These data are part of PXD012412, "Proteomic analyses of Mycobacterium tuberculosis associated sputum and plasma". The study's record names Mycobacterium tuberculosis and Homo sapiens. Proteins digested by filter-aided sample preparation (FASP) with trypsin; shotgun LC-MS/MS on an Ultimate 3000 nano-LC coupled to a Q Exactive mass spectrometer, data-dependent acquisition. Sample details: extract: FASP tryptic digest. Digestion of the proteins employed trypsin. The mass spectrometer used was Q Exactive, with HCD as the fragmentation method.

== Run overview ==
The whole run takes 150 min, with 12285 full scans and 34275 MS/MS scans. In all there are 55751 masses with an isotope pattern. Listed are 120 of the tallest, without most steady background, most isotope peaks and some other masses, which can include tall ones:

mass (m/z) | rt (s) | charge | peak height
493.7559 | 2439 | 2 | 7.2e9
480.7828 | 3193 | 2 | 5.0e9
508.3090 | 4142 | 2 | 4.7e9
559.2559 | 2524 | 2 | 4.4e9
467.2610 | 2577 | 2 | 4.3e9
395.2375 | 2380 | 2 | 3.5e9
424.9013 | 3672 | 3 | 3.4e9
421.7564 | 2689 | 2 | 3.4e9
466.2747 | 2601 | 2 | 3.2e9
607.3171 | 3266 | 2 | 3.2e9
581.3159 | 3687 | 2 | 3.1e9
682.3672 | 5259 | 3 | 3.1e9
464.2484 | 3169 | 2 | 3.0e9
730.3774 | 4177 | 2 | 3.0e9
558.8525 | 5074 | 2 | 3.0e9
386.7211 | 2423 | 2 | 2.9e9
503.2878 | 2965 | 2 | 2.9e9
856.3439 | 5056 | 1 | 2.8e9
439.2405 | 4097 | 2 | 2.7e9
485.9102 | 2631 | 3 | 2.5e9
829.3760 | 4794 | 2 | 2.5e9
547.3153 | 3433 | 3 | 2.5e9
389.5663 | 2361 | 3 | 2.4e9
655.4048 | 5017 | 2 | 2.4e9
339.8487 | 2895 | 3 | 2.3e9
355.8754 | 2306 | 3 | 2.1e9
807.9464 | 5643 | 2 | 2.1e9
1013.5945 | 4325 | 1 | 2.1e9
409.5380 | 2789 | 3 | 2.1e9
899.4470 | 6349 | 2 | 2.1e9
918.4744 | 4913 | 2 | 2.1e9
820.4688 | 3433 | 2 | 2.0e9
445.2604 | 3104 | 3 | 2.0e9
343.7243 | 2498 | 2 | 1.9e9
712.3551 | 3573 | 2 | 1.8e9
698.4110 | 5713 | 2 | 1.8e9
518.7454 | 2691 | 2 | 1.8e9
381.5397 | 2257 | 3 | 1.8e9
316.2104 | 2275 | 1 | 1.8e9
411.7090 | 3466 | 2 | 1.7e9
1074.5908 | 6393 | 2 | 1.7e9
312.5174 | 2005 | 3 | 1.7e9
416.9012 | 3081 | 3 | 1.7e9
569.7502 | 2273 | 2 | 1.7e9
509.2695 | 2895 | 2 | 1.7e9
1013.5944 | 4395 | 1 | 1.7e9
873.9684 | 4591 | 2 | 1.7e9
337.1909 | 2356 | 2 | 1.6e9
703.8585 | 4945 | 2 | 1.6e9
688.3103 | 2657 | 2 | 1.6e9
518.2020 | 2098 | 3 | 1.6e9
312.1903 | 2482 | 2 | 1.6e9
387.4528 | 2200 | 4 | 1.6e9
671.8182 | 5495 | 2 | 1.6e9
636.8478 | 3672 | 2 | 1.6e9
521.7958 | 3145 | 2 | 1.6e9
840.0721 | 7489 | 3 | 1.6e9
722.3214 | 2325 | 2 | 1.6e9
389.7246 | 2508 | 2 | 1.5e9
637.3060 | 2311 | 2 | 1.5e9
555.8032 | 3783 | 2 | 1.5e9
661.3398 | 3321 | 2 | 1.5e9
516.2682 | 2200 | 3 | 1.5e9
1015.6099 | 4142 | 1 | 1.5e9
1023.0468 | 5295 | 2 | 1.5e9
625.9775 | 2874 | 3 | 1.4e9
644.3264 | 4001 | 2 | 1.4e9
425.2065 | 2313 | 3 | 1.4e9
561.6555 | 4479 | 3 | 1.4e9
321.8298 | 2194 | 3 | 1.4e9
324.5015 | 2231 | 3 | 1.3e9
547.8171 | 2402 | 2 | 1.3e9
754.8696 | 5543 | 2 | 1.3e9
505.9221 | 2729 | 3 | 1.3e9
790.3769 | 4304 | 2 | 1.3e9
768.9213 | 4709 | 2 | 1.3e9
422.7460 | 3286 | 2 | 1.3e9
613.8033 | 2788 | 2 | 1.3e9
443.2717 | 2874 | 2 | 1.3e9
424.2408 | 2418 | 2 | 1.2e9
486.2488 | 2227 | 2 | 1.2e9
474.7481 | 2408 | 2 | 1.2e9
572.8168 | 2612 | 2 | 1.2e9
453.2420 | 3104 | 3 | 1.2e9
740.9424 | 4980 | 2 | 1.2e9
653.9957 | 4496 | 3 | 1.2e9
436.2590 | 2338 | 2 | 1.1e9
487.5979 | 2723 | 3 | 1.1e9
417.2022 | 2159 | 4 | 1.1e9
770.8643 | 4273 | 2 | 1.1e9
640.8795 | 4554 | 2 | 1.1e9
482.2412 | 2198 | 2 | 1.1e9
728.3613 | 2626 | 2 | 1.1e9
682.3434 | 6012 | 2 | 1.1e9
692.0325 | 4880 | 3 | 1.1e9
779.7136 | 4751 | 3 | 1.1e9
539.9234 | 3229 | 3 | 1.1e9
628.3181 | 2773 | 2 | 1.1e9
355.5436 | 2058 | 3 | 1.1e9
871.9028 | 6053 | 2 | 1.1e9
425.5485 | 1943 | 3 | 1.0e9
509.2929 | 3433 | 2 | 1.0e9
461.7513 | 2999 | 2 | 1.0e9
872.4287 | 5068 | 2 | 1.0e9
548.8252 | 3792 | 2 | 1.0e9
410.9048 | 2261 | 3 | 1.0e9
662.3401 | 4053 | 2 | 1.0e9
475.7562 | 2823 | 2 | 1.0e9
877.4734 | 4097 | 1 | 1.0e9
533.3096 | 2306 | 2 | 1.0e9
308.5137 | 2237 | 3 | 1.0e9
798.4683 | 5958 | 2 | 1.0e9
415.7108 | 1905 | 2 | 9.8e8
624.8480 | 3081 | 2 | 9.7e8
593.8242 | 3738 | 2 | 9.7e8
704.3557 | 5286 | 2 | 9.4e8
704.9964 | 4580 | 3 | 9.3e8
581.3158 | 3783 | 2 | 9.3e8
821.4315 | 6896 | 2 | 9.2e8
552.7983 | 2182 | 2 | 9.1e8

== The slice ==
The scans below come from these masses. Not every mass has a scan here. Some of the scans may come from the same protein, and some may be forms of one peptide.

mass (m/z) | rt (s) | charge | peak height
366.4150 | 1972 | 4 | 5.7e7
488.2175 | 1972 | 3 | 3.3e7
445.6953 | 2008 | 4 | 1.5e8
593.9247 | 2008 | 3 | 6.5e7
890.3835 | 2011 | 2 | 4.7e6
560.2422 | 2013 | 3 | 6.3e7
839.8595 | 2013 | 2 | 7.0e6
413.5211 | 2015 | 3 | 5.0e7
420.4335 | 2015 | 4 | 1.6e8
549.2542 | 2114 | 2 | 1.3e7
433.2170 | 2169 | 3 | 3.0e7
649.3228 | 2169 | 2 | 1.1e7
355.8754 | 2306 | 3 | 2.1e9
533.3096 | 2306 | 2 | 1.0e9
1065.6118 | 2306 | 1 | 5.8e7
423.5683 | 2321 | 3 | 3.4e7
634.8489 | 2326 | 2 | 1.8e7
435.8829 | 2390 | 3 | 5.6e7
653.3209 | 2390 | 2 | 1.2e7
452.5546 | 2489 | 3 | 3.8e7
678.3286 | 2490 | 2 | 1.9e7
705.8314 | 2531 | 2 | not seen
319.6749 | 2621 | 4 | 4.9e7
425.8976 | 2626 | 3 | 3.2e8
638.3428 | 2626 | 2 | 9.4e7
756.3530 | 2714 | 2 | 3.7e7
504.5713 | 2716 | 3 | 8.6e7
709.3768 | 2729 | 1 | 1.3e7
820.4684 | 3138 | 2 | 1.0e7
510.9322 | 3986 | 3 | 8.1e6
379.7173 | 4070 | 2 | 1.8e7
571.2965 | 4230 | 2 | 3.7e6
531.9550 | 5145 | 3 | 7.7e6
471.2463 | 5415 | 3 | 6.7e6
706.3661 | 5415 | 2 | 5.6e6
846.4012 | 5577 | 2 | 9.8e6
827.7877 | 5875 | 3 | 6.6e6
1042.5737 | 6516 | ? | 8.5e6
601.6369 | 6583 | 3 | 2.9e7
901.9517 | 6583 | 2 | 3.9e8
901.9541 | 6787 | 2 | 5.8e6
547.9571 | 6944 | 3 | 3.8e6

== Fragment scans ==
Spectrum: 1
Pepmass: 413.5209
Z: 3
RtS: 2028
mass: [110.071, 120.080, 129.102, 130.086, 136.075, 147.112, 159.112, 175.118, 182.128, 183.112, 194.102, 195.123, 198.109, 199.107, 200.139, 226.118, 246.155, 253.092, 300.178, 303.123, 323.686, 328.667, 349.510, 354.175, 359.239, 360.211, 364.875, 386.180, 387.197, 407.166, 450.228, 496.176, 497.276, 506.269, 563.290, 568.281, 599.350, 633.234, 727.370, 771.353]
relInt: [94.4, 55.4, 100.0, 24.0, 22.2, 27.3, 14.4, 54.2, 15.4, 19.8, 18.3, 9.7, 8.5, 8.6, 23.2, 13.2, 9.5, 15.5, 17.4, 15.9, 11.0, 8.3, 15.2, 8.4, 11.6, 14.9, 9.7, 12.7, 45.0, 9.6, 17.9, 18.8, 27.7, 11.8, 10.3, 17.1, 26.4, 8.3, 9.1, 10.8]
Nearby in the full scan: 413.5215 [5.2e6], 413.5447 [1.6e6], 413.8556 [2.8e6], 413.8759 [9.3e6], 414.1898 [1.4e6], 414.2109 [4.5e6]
Labelled peaks: y1 +K (147.112), b2 +HD (253.092), b4 +QD (496.176), b5 +H (633.234), y1-H2O (129.102), y1-NH3 (130.086), b7-H2O^2 (407.166), H immonium (110.071), F immonium (120.080)
First choice: HDQDHPTFNK (fair, 70%); alternatively other (speculative, 30%)
Protein: Alpha-1-antitrypsin (SERPINA1, P01009), if the peptide is right

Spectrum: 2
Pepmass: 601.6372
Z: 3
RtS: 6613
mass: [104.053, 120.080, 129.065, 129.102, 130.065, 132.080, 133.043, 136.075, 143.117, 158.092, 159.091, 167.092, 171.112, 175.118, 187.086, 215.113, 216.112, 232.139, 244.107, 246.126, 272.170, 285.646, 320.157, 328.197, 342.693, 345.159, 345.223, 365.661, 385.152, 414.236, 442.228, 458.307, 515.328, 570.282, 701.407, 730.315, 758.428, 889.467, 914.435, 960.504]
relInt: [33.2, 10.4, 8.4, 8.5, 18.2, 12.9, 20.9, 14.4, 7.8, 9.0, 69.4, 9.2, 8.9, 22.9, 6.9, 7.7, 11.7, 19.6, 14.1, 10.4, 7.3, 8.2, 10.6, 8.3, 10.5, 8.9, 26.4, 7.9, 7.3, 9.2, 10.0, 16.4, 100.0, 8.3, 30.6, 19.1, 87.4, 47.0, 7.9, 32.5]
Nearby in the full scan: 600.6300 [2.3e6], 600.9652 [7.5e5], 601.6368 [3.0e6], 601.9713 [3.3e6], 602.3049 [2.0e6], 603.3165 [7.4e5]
Labelled peaks: y1 +R (175.118), y2 +G (232.139), y3 +L (345.223), y4 +L (458.307), y5 +G (515.328), y6 +W (701.407), y7 +G (758.428), y8 +M (889.467), y9 +A (960.504), b2 +LG (171.112), b5 +N(deam)GV (442.228), b6 +Q (570.282), b7 +C(cam) (730.315), b9 +LA (914.435), y1-NH3 (158.092), y2-NH3 (215.113), y3-NH3 (328.197), y6-NH3^2 (342.693), a2 (143.117), a5 (414.236), internal GW-CO (216.112), internal GW (244.107), internal C(cam)LA (345.159), M immonium (104.053), C(cam) immonium (133.043), W immonium (159.091)
First choice: LGN(deam)GVQC(cam)LAMGWGLLGR (good, 95%)
Protein: Neutrophil elastase (ELANE, P08246)

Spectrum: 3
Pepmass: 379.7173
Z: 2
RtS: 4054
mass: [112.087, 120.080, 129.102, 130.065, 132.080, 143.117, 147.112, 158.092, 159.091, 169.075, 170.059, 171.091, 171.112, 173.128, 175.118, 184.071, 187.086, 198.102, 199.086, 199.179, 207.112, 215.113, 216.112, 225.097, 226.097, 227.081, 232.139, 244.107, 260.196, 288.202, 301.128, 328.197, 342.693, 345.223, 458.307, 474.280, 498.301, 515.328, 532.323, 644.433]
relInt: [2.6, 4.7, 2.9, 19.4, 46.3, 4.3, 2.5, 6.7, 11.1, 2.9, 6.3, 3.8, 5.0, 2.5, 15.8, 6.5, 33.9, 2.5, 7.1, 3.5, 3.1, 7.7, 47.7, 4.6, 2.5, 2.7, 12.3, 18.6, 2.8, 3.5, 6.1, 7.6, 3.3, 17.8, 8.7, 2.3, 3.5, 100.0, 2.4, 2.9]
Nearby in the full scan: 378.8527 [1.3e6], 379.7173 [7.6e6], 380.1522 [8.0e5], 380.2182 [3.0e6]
Relative to scan 2, the neutral mass is about 1044.47 Da lighter. Recurring here: scan 2's y1, y2, y3, y4 and y5.
Labelled peaks: y1 +R (175.118), y2 +G (232.139), y3 +L (345.223), y4 +L (458.307), y5 +G (515.328), b2 +GW (244.107), b3 +G (301.128), y1-NH3 (158.092), y2-NH3 (215.113), y3-NH3 (328.197), y5-NH3 (498.301), y6-NH3^2 (342.693), b2-H2O (226.097), a2 (216.112), internal GL-CO (143.117), internal GL (171.112), R-NH3 immonium (112.087), W immonium (159.091)
First choice: GWGLLGR (firm, 99%)
Protein: Neutrophil elastase (ELANE, P08246)

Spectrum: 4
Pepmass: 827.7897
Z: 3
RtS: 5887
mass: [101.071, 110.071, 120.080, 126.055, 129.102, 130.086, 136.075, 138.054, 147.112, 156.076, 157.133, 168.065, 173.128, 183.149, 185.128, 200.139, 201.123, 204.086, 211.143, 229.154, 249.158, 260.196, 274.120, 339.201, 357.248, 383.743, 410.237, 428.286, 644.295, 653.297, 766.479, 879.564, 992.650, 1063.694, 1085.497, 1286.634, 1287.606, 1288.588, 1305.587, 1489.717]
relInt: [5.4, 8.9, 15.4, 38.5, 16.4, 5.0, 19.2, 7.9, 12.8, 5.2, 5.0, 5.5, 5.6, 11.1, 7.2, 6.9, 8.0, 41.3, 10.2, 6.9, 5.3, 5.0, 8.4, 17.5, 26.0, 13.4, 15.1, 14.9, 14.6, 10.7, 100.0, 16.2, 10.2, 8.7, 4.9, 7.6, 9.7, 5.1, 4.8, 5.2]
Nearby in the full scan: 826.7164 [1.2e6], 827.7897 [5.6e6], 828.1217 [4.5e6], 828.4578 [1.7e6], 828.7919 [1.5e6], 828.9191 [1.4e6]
Labelled peaks: y1 +K (147.112), y2 +L (260.196), y3 +P (357.248), y4 +A (428.286), y7 +PLQ (766.479), y7^2 (383.743), y8 +I (879.564), y9 +L (992.650), b10 (1305.587), b10^2 (653.297), b12 +LA (1489.717), y1-H2O (129.102), y1-NH3 (130.086), b10-H2O^2 (644.295), a2 (249.158), internal AL-CO (157.133), internal SL-CO (173.128), internal IP-CO (183.149), internal AL (185.128), internal SL (201.123), internal IP (211.143), internal PLQ (339.201), internal PLQA (410.237), Q immonium (101.071), H immonium (110.071), Y immonium (136.075)
First choice: IYSN(hexnac)HSALESLALIPLQAPLK (speculative, 25%); alternatively IYSNHS(hexnac)ALESLALIPLQAPLK (speculative, 5%); alternatively other (fair, 70%)
Protein: Phospholipid transfer protein (PLTP, P55058), if the peptide is right

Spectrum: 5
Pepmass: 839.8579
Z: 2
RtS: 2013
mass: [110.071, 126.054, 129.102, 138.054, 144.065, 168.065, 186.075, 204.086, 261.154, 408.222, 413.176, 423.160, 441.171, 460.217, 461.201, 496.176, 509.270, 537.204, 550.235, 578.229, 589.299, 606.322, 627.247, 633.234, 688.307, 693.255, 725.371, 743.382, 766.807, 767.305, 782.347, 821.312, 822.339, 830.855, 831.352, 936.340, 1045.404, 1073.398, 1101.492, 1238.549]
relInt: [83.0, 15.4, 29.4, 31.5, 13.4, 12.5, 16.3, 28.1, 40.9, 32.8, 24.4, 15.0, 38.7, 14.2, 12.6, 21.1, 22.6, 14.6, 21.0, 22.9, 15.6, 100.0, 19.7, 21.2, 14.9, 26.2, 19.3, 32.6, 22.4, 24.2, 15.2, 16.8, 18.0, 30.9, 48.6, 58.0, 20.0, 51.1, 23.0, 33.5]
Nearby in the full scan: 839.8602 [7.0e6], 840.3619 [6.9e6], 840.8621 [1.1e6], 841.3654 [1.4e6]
Labelled peaks: y2 +NK (261.154), y3 +F (408.222), y4 +T (509.270), y5 +P (606.322), y6 +H (743.382), y9 +DQD (1101.492), y10 +H (1238.549), y11^2 +H (688.307), y13^2 +TS (782.347), b4 (441.171), b5 +H (578.229), b6 +D (693.255), b7 +Q (821.312), b8 +D (936.340), b9 +H (1073.398), b9^2 (537.204), b13^2 (766.807), y1-H2O (129.102), y5-NH3 (589.299), y6-H2O (725.371), b4-H2O (423.160), b11-H2O^2 (627.247), a4 (413.176), a5 (550.235), a9 (1045.404), prec-H2O^2 (830.855), prec-NH3^2 (831.352), internal PTFN (460.217), internal HDQD (496.176), H immonium (110.071), b13^2 isotope (767.305)
First choice: DTSHHDQDHPTFNK (firm, 99%)
Protein: Alpha-1-antitrypsin (SERPINA1, P01009)

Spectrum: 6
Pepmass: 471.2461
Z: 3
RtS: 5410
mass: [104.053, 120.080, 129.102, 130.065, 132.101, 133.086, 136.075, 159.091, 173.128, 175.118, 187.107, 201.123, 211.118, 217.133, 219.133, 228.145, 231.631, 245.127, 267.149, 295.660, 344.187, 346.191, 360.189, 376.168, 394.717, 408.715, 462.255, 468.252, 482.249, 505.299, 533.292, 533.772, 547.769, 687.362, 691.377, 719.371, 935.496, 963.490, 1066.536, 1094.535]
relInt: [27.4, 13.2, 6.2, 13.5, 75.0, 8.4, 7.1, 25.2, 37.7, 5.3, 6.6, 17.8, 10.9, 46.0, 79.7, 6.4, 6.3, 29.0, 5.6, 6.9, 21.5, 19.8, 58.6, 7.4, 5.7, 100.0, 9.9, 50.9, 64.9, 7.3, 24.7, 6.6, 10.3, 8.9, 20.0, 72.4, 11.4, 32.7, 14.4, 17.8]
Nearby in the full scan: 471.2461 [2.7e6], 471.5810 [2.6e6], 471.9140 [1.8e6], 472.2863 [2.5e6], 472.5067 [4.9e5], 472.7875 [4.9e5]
Labelled peaks: y1 +L (132.101), y2 +S (219.133), b2 +AR (228.145), b4 +PH (462.255), b4^2 (231.631), b5 +A (533.292), b5^2 (267.149), b6 +W (719.371), b6^2 (360.189), b7^2 +P (408.715), b8 +F (963.490), b8^2 (482.249), b9 +M (1094.535), b9^2 (547.769), y2-H2O (201.123), b2-NH3 (211.118), a5 (505.299), a6 (691.377), a8 (935.496), a9 (1066.536), internal VS (187.107), internal PF-CO (217.133), internal PF (245.127), internal PFM (376.168), M immonium (104.053), F immonium (120.080), W immonium (159.091)
First choice: ARPHAWPFMVSL (firm, 99%)
Protein: Neutrophil elastase (ELANE, P08246)

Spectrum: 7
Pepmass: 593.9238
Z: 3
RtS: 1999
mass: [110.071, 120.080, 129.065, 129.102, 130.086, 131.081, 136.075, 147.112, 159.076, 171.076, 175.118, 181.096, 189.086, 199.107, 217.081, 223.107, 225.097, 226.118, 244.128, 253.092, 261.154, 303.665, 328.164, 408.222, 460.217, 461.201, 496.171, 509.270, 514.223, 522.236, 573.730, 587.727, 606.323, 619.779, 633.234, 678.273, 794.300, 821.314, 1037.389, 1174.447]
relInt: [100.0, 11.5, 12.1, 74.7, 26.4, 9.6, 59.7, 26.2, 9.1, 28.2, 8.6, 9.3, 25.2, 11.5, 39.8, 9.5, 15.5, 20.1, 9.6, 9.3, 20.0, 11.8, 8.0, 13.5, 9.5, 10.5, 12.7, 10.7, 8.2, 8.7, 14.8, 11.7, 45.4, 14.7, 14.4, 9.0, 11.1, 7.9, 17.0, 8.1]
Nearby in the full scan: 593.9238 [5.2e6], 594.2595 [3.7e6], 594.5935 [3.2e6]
Compared with scan 5, this peptide measures about 101.05 Da heavier. Shared peaks include scan 5's y2, y3, y4 and y5. Moved by the same mass, divided by the ion's charge: that scan's b6 to 794.300 (b7 here), b8 to 1037.389 (b9 here), b9 to 1174.447 (b10 here), b9^2 to 587.727 (b10^2 here).
Labelled peaks: y1 +K (147.112), y2 +N (261.154), y2^2 (131.081), y3 +F (408.222), y4 +T (509.270), y5 +P (606.323), y5^2 (303.665), y10^2 (619.779), b2 +TD (217.081), b7 (794.300), b9 +QD (1037.389), b10 +H (1174.447), b10^2 (587.727), y1-H2O (129.102), y1-NH3 (130.086), y2-NH3 (244.128), a2 (189.086), internal PT-H2O (181.096), internal PT (199.107), internal SH (225.097), internal HD (253.092), internal PTFN (460.217), H immonium (110.071), F immonium (120.080)
First choice: TDTSHHDQDHPTFNK (firm, 99%)
Protein: Alpha-1-antitrypsin (SERPINA1, P01009)

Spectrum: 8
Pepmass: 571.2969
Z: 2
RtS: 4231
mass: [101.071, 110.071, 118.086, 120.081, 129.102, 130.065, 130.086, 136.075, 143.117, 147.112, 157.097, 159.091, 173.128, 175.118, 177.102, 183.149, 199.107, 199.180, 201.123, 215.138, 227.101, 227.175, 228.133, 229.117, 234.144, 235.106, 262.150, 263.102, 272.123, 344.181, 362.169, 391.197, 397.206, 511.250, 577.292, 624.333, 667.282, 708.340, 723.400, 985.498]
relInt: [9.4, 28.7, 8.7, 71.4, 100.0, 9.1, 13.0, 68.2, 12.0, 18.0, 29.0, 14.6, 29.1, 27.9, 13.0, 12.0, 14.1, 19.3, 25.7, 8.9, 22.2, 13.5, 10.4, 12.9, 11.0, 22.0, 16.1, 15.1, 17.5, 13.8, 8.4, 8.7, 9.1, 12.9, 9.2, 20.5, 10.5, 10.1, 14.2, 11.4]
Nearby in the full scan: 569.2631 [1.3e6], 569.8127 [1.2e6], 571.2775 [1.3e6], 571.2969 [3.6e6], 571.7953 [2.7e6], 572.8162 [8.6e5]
Labelled peaks: y1 +K (147.112), y2 +S (234.144), y3 +Y (397.206), y4 +N (511.250), y5 +L (624.333), y6 +V (723.400), y8 +DF (985.498), b2 +GV (157.097), b3 +D (272.123), y1-NH3 (130.086), a2 (129.102), internal LN (228.133), internal DF-CO (235.106), internal DF (263.102), internal VDF (362.169), internal LNY (391.197), F immonium (120.081), Y immonium (136.075)
First choice: GVDFVLNYSK (firm, 99%)
Protein: Polyunsaturated fatty acid 5-lipoxygenase (ALOX5, P09917)

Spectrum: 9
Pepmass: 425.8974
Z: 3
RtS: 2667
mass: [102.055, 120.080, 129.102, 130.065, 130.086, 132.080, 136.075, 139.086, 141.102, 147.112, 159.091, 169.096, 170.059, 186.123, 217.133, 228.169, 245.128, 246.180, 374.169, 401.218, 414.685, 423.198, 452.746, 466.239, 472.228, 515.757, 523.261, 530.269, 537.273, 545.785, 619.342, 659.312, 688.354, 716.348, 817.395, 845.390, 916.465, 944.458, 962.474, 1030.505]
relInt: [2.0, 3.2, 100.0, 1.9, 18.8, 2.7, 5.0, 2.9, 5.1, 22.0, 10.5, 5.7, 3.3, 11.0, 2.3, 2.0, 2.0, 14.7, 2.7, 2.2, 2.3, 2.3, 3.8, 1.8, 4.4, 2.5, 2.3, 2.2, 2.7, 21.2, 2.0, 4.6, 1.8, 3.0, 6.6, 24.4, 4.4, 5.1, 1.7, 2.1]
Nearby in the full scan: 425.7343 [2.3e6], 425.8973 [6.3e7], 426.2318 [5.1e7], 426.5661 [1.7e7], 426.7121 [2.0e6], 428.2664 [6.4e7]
Labelled peaks: y1 +K (147.112), y2 +V (246.180), y5 +PFE (619.342), y7^2 +ER (452.746), y8^2 +W (545.785), b2 +GK (186.123), b8 (1030.505), b8^2 (515.757), y1-H2O (129.102), y1-NH3 (130.086), y2-H2O (228.169), y8-NH3^2 (537.273), b2-NH3 (169.096), internal PFE (374.169), internal WER (472.228), internal ERPF (530.269), E immonium (102.055), F immonium (120.080), W immonium (159.091)
First choice: GKWERPFEVK (firm, 99%)
Protein: Alpha-1-antitrypsin (SERPINA1, P01009)

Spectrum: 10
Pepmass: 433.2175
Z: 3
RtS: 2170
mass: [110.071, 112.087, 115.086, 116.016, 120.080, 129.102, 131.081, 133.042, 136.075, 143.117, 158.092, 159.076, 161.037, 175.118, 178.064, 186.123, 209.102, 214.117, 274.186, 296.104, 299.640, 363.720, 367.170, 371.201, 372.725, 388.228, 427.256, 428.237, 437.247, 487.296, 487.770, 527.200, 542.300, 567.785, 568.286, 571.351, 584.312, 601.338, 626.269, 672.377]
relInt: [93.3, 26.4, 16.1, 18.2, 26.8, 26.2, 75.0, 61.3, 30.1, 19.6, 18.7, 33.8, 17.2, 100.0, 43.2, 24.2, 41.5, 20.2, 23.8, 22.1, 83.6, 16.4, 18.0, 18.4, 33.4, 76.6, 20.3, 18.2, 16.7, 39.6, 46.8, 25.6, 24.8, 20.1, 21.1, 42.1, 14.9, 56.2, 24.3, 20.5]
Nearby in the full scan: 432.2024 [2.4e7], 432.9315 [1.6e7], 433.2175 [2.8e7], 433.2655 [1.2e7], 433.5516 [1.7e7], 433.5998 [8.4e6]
Labelled peaks: y1 +R (175.118), y2 +V (274.186), y3 +N (388.228), y4 +V (487.296), y5 +N (601.338), y6 +A (672.377), b2 +SA (159.076), b4 +AH (367.170), b5 +C(cam) (527.200), b6 +V (626.269), y1-NH3 (158.092), y3-NH3 (371.201), y5-NH3 (584.312), a2 (131.081), internal NV-CO (186.123), internal AH (209.102), internal NV (214.117), H immonium (110.071), R-NH3 immonium (112.087), C(cam) immonium (133.042)
First choice: SAAHC(cam)VANVNVR (firm, 99%)
Protein: Neutrophil elastase (ELANE, P08246)

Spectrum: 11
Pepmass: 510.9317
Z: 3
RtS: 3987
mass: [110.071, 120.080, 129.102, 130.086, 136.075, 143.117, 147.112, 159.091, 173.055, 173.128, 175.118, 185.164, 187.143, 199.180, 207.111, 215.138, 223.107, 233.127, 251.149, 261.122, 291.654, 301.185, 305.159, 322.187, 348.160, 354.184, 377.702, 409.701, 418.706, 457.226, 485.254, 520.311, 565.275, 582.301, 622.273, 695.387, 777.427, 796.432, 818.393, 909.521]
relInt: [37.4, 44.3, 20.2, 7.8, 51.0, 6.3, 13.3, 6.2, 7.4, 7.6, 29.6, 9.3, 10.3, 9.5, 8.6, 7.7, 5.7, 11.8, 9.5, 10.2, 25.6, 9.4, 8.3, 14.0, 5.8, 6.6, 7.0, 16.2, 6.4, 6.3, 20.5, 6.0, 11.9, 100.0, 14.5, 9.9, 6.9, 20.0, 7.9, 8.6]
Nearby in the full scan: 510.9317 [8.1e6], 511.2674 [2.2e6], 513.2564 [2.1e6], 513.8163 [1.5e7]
Labelled peaks: nothing assigned
First choice: unidentified

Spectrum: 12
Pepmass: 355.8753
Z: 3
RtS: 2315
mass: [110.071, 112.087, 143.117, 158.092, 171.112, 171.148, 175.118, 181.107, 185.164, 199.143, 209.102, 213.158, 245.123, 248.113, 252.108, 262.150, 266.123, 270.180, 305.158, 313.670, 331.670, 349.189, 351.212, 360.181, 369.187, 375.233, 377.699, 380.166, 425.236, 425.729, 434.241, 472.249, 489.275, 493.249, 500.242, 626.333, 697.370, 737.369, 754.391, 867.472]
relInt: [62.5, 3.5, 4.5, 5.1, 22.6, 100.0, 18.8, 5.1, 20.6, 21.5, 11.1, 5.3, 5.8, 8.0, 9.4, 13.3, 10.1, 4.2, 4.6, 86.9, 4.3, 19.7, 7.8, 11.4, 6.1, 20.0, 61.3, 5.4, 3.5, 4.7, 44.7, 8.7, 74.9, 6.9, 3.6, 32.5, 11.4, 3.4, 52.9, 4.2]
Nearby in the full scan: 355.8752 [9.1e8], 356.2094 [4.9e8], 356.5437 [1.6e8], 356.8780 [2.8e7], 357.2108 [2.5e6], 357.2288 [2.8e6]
Labelled peaks: y1 +R (175.118), y2 +S (262.150), y3 +L (375.233), y4 +N (489.275), y5 +H (626.333), y5^2 (313.670), y6 +A (697.370), y6^2 (349.189), y7 +G (754.391), y7^2 (377.699), y8 +L (867.472), y8^2 (434.241), b2 +VV (199.143), y1-NH3 (158.092), y2-NH3 (245.123), y4-NH3 (472.249), y5-NH3^2 (305.158), y7-NH3 (737.369), y7-NH3^2 (369.187), y8-H2O^2 (425.236), y8-NH3^2 (425.729), a2 (171.148), internal LG-CO (143.117), internal LG (171.112), internal AH-CO (181.107), internal VL-CO (185.164), internal AH (209.102), internal VL (213.158), internal HN (252.108), internal GAH (266.123), internal VLG (270.180), internal GAHN (380.166), H immonium (110.071), R-NH3 immonium (112.087)
First choice: VVLGAHNLSR (firm, 99%)
Protein: Neutrophil elastase (ELANE, P08246)

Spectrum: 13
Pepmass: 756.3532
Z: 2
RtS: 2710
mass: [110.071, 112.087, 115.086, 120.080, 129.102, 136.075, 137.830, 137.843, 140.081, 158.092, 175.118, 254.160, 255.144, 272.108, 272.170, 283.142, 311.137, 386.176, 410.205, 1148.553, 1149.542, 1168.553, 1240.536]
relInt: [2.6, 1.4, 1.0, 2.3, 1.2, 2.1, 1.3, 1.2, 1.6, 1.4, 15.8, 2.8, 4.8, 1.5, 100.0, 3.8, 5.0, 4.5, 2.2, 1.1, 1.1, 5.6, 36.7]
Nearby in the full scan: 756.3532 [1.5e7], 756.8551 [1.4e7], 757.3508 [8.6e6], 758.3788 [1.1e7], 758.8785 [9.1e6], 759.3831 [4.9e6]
Labelled peaks: y1 +R (175.118), y2 +P (272.170), b2 +FY (311.137), b3 +V (410.205), b10 (1240.536), y1-NH3 (158.092), y2-H2O (254.160), y2-NH3 (255.144), a2 (283.142), internal DNR (386.176), R-NH3 immonium (112.087), F immonium (120.080), Y immonium (136.075)
First choice: FYVVAC(cam)DNRDPR (good, 90%)
Protein: Eosinophil cationic protein (RNASE3, P12724)

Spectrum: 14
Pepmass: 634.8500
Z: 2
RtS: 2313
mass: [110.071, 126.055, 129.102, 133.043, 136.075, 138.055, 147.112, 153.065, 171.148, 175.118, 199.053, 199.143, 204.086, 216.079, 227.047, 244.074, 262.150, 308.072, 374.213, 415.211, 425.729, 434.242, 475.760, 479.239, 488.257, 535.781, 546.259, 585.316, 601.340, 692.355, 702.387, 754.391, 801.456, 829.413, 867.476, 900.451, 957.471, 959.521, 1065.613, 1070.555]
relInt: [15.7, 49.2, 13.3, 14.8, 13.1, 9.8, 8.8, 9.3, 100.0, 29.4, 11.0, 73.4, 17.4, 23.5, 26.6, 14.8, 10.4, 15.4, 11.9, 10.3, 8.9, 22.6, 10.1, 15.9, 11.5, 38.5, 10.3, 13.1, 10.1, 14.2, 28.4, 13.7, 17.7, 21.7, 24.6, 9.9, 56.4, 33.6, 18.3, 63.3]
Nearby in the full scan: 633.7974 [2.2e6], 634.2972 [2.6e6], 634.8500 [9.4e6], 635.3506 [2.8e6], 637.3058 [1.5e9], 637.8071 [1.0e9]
Against scan 12, this peptide measures about 203.08 Da heavier. The peaks in common include that scan's b2, y1 and y2. Shifted by that mass, divided by the ion's charge: that scan's y4 to 692.355, y5 to 829.413, y5^2 to 415.211, y6 to 900.451, y7 to 957.471.
Labelled peaks: y1 +R (175.118), y2 +S (262.150), y4 +N(hexnac)L (692.355), y5 +H (829.413), y5^2 (415.211), y6 +A (900.451), y7 +G (957.471), y7^2 (479.239), y8 +L (1070.555), y8^2 (535.781), y9^2 +V (585.316), b2 +VV (199.143), a2 (171.148), H immonium (110.071)
First choice: VVLGAHN(hexnac)LSR (good, 85%); alternatively other (speculative, 15%)
Protein: Neutrophil elastase (ELANE, P08246)

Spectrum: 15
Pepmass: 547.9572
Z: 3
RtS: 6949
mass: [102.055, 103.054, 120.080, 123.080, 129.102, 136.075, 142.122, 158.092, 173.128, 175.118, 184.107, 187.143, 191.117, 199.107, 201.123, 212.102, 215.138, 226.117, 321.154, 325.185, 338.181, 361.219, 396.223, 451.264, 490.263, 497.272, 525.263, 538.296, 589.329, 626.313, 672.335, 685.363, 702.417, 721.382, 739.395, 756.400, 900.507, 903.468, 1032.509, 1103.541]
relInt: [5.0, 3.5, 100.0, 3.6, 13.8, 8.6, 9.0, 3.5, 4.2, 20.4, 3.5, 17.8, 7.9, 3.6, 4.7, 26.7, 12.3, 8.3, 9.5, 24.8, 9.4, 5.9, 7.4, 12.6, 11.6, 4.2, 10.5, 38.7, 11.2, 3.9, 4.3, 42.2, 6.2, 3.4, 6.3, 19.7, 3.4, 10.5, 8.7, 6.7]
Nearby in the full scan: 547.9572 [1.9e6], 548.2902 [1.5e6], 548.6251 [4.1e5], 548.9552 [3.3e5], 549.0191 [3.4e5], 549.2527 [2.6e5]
Labelled peaks: y1 +R (175.118), y2 +Y (338.181), y3 +L (451.264), y4 +S (538.296), y5 +F (685.363), y6 +A (756.400), y7 +F (903.468), y8 +E (1032.509), y9 +A (1103.541), b2 +IT (215.138), b7 (739.395), y1-NH3 (158.092), y2-NH3 (321.154), b7-H2O (721.382), a2 (187.143), internal SL-CO (173.128), internal PN-CO (184.107), internal TP (199.107), internal SL (201.123), internal PN (212.102), internal PNL (325.185), internal PNLA (396.223), internal PNLAE (525.263), internal PNLAEF (672.335), E immonium (102.055), F immonium (120.080), Y immonium (136.075)
First choice: ITPNLAEFAFSLYR (firm, 99%)
Protein: Alpha-1-antitrypsin (SERPINA1, P01009)

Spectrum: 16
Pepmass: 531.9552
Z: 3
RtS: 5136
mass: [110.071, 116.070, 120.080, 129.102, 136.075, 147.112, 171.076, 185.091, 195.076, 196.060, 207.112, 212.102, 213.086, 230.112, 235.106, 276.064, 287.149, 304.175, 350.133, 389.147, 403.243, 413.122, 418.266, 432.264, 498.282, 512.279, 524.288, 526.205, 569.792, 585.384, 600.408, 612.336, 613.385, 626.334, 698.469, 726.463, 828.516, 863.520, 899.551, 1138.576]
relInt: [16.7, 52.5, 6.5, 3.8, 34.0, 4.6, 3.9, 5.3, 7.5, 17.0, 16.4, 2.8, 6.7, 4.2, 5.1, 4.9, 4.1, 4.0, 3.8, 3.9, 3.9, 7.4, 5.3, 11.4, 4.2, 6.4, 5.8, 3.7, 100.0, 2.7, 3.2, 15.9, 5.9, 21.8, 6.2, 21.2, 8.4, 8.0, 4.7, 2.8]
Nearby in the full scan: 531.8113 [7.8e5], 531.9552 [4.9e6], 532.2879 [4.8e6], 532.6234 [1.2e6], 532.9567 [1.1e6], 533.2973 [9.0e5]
Labelled peaks: y1 +P (116.070), y2 +N (230.112), b2 +FR (304.175), b3 +V (403.243), b5 +PL (613.385), b6 +L (726.463), b7 +H (863.520), b7^2 (432.264), b8^2 +C(cam) (512.279), b9 +D (1138.576), b9^2 (569.792), b10^2 +L (626.334), y2-H2O (212.102), y2-NH3 (213.086), b2-NH3 (287.149), a5 (585.384), a6 (698.469), internal C(cam)D (276.064), internal C(cam)DL (389.147), internal HC(cam)D (413.122), internal LHC(cam)D (526.205), H immonium (110.071), F immonium (120.080)
First choice: FRVPLLHC(cam)DLINP (firm, 99%)
Protein: Eosinophil cationic protein (RNASE3, P12724)

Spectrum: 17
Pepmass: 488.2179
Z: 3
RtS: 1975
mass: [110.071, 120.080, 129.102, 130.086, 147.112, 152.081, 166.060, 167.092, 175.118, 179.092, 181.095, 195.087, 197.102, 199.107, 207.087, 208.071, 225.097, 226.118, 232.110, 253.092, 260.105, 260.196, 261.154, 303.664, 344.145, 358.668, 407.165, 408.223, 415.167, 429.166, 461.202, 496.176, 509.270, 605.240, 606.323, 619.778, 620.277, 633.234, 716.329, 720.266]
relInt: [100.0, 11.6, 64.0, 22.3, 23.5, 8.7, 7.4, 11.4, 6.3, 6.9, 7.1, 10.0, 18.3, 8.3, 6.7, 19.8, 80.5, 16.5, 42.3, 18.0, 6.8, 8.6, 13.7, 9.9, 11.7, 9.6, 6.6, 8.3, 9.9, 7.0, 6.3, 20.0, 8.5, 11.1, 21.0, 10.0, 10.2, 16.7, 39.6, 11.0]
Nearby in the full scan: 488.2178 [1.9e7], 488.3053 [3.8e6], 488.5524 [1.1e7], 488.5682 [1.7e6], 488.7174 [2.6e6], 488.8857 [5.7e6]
Relative to scan 5, the neutral mass is about 216.07 Da lighter. Shared peaks include that scan's y2, y3, y4 and y5. Shifted by that mass, divided by the ion's charge: scan 5's b4 to 225.097 (b2 here), b7 to 605.240 (b5 here), b8 to 720.266 (b6 here), b9^2 to 429.166 (b7^2 here).
Labelled peaks: y1 +K (147.112), y2 +N (261.154), y3 +F (408.223), y4 +T (509.270), y5 +P (606.323), y5^2 (303.664), y10^2 (619.778), b2 +SH (225.097), b5 +HDQ (605.240), b6 +D (720.266), b7^2 +H (429.166), y1-H2O (129.102), y1-NH3 (130.086), b2-H2O (207.087), b3-H2O (344.145), a2 (197.102), internal PT-H2O (181.095), internal PT (199.107), internal HD (253.092), internal HDQD (496.176), H immonium (110.071), F immonium (120.080), y10^2 isotope (620.277)
First choice: SHHDQDHPTFNK (firm, 99%)
Protein: Alpha-1-antitrypsin (SERPINA1, P01009)

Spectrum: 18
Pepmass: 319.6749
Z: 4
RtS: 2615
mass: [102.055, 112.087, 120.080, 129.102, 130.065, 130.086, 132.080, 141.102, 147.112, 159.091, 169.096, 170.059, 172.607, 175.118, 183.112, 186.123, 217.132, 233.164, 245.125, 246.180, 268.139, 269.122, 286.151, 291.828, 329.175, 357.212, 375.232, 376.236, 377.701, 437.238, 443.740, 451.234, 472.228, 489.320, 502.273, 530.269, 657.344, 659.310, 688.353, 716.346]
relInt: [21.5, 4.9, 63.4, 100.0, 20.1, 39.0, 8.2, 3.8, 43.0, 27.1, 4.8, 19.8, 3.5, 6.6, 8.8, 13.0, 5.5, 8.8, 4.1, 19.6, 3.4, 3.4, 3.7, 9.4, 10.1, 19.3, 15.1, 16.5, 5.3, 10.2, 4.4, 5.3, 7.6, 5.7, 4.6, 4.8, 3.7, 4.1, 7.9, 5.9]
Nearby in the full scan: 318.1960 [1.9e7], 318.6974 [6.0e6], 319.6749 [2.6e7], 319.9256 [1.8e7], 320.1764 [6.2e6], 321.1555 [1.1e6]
Same neutral mass as scan 9, in a different charge state. Shared peaks include that scan's b2, y1 and y2.
Labelled peaks: y1 +K (147.112), y2 +V (246.180), b2 +GK (186.123), b5 +WER (657.344), b5^2 (329.175), b6^2 +P (377.701), b7^2 +F (451.234), y1-H2O (129.102), y1-NH3 (130.086), y3-H2O (357.212), y7-H2O^2 (443.740), b2-NH3 (169.096), internal PF-CO (217.132), internal PF (245.125), internal ER-H2O (268.139), internal ER (286.151), internal WER (472.228), internal ERPF (530.269), E immonium (102.055), R-NH3 immonium (112.087), F immonium (120.080), W immonium (159.091)
First choice: GKWERPFEVK (firm, 99%)
Protein: Alpha-1-antitrypsin (SERPINA1, P01009)

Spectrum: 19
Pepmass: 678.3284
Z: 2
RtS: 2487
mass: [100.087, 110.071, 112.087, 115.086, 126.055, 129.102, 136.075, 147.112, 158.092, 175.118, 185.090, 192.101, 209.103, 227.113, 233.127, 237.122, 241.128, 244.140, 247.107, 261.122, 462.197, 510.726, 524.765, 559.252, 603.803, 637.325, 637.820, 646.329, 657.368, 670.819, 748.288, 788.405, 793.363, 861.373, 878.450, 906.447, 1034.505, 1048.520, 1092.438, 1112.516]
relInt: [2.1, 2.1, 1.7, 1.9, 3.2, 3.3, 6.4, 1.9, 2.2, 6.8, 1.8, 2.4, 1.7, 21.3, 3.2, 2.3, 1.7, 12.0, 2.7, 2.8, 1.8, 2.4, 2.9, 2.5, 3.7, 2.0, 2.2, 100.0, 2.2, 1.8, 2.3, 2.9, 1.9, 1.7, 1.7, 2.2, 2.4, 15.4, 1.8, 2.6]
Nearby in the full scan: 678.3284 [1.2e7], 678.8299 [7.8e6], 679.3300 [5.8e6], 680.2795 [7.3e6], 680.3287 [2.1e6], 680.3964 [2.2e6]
Labelled peaks: y1 +R (175.118), y9 (1112.516), b2 +SR (244.140), b7 (793.363), b8 +L (906.447), b9 +Q (1034.505), y1-NH3 (158.092), y6-CH4SO (657.368), y7-CH4SO (788.405), y9-CH4SO (1048.520), b2-NH3 (227.113), a8 (878.450), prec-CH4SO^2 (646.329), R-NH3 immonium (112.087), Y immonium (136.075)
First choice: SRPYMASLQM(ox)R (firm, 99%)
Protein: Myeloblastin (PRTN3, P24158)

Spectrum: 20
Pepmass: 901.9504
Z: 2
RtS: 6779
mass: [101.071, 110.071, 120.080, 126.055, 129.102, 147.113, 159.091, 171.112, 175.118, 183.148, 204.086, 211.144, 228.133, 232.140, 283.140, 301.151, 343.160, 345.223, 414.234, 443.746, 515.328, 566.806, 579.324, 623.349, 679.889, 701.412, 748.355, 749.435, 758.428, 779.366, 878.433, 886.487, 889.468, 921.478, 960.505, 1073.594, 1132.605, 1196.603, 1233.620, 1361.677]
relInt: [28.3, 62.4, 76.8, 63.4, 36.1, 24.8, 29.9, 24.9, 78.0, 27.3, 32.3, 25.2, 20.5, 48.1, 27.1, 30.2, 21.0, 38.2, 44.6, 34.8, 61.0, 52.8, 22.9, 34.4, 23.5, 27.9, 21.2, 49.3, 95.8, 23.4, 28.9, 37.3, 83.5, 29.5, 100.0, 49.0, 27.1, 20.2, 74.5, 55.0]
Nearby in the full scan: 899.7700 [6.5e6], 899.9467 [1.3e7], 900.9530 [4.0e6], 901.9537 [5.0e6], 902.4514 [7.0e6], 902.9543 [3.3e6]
Same neutral mass as scan 2, in a different charge state, but 3 min later. Shared peaks include that scan's y1, y2, y3, y5, y6, y7, y8 and y9.
Labelled peaks: y1 +R (175.118), y2 +G (232.140), y3 +L (345.223), y5 +GL (515.328), y6 +W (701.412), y7 +G (758.428), y8 +M (889.468), y9 +A (960.505), y10 +L (1073.594), y11 +C(cam) (1233.620), y12 +Q (1361.677), b2 +LG (171.112), b4 +N(deam)G (343.160), internal VQ (228.133), Q immonium (101.071), W immonium (159.091)
First choice: LGN(deam)GVQC(cam)LAMGWGLLGR (firm, 98%)
Protein: Neutrophil elastase (ELANE, P08246)

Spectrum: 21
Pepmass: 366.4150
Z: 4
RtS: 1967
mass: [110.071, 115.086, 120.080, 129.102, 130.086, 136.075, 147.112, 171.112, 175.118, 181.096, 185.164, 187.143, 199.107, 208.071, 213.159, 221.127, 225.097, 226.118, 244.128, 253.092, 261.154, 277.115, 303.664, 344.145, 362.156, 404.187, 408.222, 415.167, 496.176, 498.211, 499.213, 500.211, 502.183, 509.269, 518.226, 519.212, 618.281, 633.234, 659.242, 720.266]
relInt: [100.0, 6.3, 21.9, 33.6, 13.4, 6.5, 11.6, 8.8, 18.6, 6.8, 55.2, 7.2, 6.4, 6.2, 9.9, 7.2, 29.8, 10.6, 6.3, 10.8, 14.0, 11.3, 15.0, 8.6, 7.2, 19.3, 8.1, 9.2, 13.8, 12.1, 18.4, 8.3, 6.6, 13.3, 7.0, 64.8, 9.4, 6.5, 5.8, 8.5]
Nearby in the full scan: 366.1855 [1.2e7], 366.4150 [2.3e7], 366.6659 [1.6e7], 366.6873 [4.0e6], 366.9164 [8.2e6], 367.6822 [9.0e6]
The same neutral mass as scan 17, at another charge and at about the same time. Shared peaks include scan 17's b2, b6, y1, y2, y3, y4 and y5^2.
Labelled peaks: y1 +K (147.112), y2 +N (261.154), y3 +F (408.222), y4 +T (509.269), y5^2 +P (303.664), b2 +SH (225.097), b3 +H (362.156), b6 +DQD (720.266), y1-H2O (129.102), y1-NH3 (130.086), y2-NH3 (244.128), b3-H2O (344.145), b9-H2O^2 (519.212), internal PT-CO (171.112), internal PT-H2O (181.096), internal PT (199.107), internal HD (253.092), internal HDQD (496.176), H immonium (110.071), F immonium (120.080)
First choice: SHHDQDHPTFNK (firm, 99%)
Protein: Alpha-1-antitrypsin (SERPINA1, P01009)

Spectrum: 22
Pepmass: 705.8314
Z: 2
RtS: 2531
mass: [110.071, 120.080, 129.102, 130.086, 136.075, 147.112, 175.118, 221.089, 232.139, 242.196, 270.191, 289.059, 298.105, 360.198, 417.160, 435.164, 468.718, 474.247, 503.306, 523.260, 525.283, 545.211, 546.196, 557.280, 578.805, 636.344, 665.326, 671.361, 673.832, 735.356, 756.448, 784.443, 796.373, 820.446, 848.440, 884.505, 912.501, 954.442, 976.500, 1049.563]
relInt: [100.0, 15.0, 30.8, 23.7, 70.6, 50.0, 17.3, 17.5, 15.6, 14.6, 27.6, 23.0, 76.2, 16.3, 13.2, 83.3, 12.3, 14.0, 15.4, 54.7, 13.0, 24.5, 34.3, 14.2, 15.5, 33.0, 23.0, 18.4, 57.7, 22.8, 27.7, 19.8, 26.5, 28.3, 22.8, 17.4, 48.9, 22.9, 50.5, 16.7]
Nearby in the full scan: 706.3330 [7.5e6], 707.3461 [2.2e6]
Labelled peaks: y1 +K (147.112), y2 +C(triox) (298.105), y3 +H (435.164), b2 +RL (270.191), b4 +GM(ox) (474.247), b6 +FN (735.356), b7 +I (848.440), b8 +Q (976.500), b9^2 +H (557.280), y1-H2O (129.102), y1-NH3 (130.086), y4-H2O (545.211), y4-NH3 (546.196), b6-CH4SO (671.361), b7-CH4SO (784.443), b8-CH4SO (912.501), b9-CH4SO (1049.563), a2 (242.196), a7 (820.446), prec-CH4SO^2 (673.832), internal HC(triox) (289.059), H immonium (110.071), F immonium (120.080)
First choice: RLGM(ox)FNIQHC(triox)K (good, 90%)
Protein: Alpha-1-antitrypsin (SERPINA1, P01009)

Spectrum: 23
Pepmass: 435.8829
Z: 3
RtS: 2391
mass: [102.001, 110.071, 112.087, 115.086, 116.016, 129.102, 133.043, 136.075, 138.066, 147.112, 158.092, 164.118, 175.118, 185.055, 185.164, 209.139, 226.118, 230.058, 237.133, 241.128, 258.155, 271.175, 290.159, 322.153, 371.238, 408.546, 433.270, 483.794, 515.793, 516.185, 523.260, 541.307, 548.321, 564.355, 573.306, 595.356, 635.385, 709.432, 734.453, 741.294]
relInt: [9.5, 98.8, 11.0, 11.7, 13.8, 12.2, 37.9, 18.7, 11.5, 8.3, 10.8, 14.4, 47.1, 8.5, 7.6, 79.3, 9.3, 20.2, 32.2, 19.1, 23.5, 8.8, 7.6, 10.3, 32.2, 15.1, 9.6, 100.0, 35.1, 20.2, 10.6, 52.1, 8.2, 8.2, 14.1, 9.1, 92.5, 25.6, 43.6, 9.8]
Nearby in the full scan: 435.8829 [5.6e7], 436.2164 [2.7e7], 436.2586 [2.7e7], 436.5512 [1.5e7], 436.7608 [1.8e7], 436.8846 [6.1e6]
Labelled peaks: y1 +R (175.118), y2 +M(ox) (322.153), y4 +LL (548.321), y8^2 (515.793), y9^2 +D (573.306), y1-NH3 (158.092), y2-CH4SO (258.155), y3-CH4SO (371.238), y6-CH4SO (709.432), y8-CH4SO^2 (483.794), y9-CH4SO^2 (541.307), b4-NH3 (516.185), b6-NH3 (741.294), a1 (133.043), R-NH3 immonium (112.087)
First choice: C(cam)DTRPQLLM(ox)R (firm, 99%)
Protein: Integrin beta-2 (ITGB2, P05107)

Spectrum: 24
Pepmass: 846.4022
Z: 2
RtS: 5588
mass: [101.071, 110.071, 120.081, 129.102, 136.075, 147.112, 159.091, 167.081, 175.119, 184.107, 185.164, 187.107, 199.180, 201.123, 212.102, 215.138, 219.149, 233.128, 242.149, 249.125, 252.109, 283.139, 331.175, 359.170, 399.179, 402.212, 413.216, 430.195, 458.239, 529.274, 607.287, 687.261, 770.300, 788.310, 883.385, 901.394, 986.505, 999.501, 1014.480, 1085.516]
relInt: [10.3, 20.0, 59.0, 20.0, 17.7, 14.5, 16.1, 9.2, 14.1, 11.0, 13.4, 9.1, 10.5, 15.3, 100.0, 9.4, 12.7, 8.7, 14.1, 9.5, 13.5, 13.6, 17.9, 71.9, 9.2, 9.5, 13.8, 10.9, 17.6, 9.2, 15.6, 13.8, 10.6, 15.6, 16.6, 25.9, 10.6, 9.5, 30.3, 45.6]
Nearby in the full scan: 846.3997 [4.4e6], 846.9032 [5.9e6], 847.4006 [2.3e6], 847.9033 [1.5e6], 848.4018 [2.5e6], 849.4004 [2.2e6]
Labelled peaks: y2 +VM (249.125), y5 +PNF (607.287), b3 +GGH (252.109), b4 +F (399.179), b7 +C(cam)GA (687.261), b8 +T (788.310), b9 +L (901.394), b10 +I (1014.480), b11 +A (1085.516), b8-H2O (770.300), b9-H2O (883.385), internal APN (283.139), internal PNF (359.170), internal PNFV (458.239), H immonium (110.071), F immonium (120.081)
First choice: GGHFC(cam)GATLIAPNFVM (firm, 99%)
Protein: Neutrophil elastase (ELANE, P08246)

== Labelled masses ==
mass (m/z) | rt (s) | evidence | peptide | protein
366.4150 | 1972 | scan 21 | SHHDQDHPTFNK | SERPINA1
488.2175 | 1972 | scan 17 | SHHDQDHPTFNK | SERPINA1
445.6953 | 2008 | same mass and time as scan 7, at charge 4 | TDTSHHDQDHPTFNK | SERPINA1
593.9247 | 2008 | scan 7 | TDTSHHDQDHPTFNK | SERPINA1
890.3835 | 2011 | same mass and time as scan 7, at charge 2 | TDTSHHDQDHPTFNK | SERPINA1
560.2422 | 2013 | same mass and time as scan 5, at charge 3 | DTSHHDQDHPTFNK | SERPINA1
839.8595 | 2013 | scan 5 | DTSHHDQDHPTFNK | SERPINA1
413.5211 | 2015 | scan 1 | HDQDHPTFNK (uncertain) | SERPINA1, if the peptide is right
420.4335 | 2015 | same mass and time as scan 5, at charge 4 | DTSHHDQDHPTFNK | SERPINA1
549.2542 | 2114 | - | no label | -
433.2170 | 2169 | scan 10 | SAAHC(cam)VANVNVR | ELANE
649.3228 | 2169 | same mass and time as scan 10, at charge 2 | SAAHC(cam)VANVNVR | ELANE
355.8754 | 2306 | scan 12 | VVLGAHNLSR | ELANE
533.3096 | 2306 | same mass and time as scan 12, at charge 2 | VVLGAHNLSR | ELANE
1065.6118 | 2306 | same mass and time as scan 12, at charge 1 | VVLGAHNLSR | ELANE
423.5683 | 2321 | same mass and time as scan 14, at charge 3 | VVLGAHN(hexnac)LSR | ELANE
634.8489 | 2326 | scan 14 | VVLGAHN(hexnac)LSR | ELANE
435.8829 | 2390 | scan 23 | C(cam)DTRPQLLM(ox)R | ITGB2
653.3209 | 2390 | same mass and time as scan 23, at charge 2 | C(cam)DTRPQLLM(ox)R | ITGB2
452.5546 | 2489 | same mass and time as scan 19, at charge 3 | SRPYMASLQM(ox)R | PRTN3
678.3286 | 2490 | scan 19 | SRPYMASLQM(ox)R | PRTN3
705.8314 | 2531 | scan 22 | RLGM(ox)FNIQHC(triox)K | SERPINA1
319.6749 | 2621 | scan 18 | GKWERPFEVK | SERPINA1
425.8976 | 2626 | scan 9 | GKWERPFEVK | SERPINA1
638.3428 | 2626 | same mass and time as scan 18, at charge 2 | GKWERPFEVK | SERPINA1
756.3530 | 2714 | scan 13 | FYVVAC(cam)DNRDPR | RNASE3
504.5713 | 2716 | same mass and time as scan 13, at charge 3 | FYVVAC(cam)DNRDPR | RNASE3
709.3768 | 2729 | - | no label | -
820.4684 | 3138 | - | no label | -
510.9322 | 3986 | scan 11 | no label | -
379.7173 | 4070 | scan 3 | GWGLLGR | ELANE
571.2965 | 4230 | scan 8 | GVDFVLNYSK | ALOX5
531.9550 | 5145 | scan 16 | FRVPLLHC(cam)DLINP | RNASE3
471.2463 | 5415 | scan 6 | ARPHAWPFMVSL | ELANE
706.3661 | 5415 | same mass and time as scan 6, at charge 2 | ARPHAWPFMVSL | ELANE
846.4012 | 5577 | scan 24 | GGHFC(cam)GATLIAPNFVM | ELANE
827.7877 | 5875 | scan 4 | IYSN(hexnac)HSALESLALIPLQAPLK (only a guess) | PLTP, if the peptide is right
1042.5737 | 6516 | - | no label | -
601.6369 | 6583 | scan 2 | LGN(deam)GVQC(cam)LAMGWGLLGR | ELANE
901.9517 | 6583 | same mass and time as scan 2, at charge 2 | LGN(deam)GVQC(cam)LAMGWGLLGR | ELANE
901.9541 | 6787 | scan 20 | LGN(deam)GVQC(cam)LAMGWGLLGR | ELANE
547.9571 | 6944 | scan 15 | ITPNLAEFAFSLYR | SERPINA1

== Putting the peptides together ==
- Scans 2, 3, 6, 10, 12, 14, 20 and 24: 6 peptides of Neutrophil elastase (ELANE, P08246). These scans cover residues 36-47, 51-78, 82-91 and 145-161 of its 267 residues.
- Scans 5, 7, 9, 15, 17, 18, 21 and 22: 6 peptides of Alpha-1-antitrypsin (SERPINA1, P01009). These scans cover residues 35-63, 216-225 and 247-257 of its 418 residues. Scan 1 may belong here too.
- Scans 13 and 16: 2 peptides of Eosinophil cationic protein (RNASE3, P12724). These scans cover residues 103-115 and 133-144 of its 160 residues.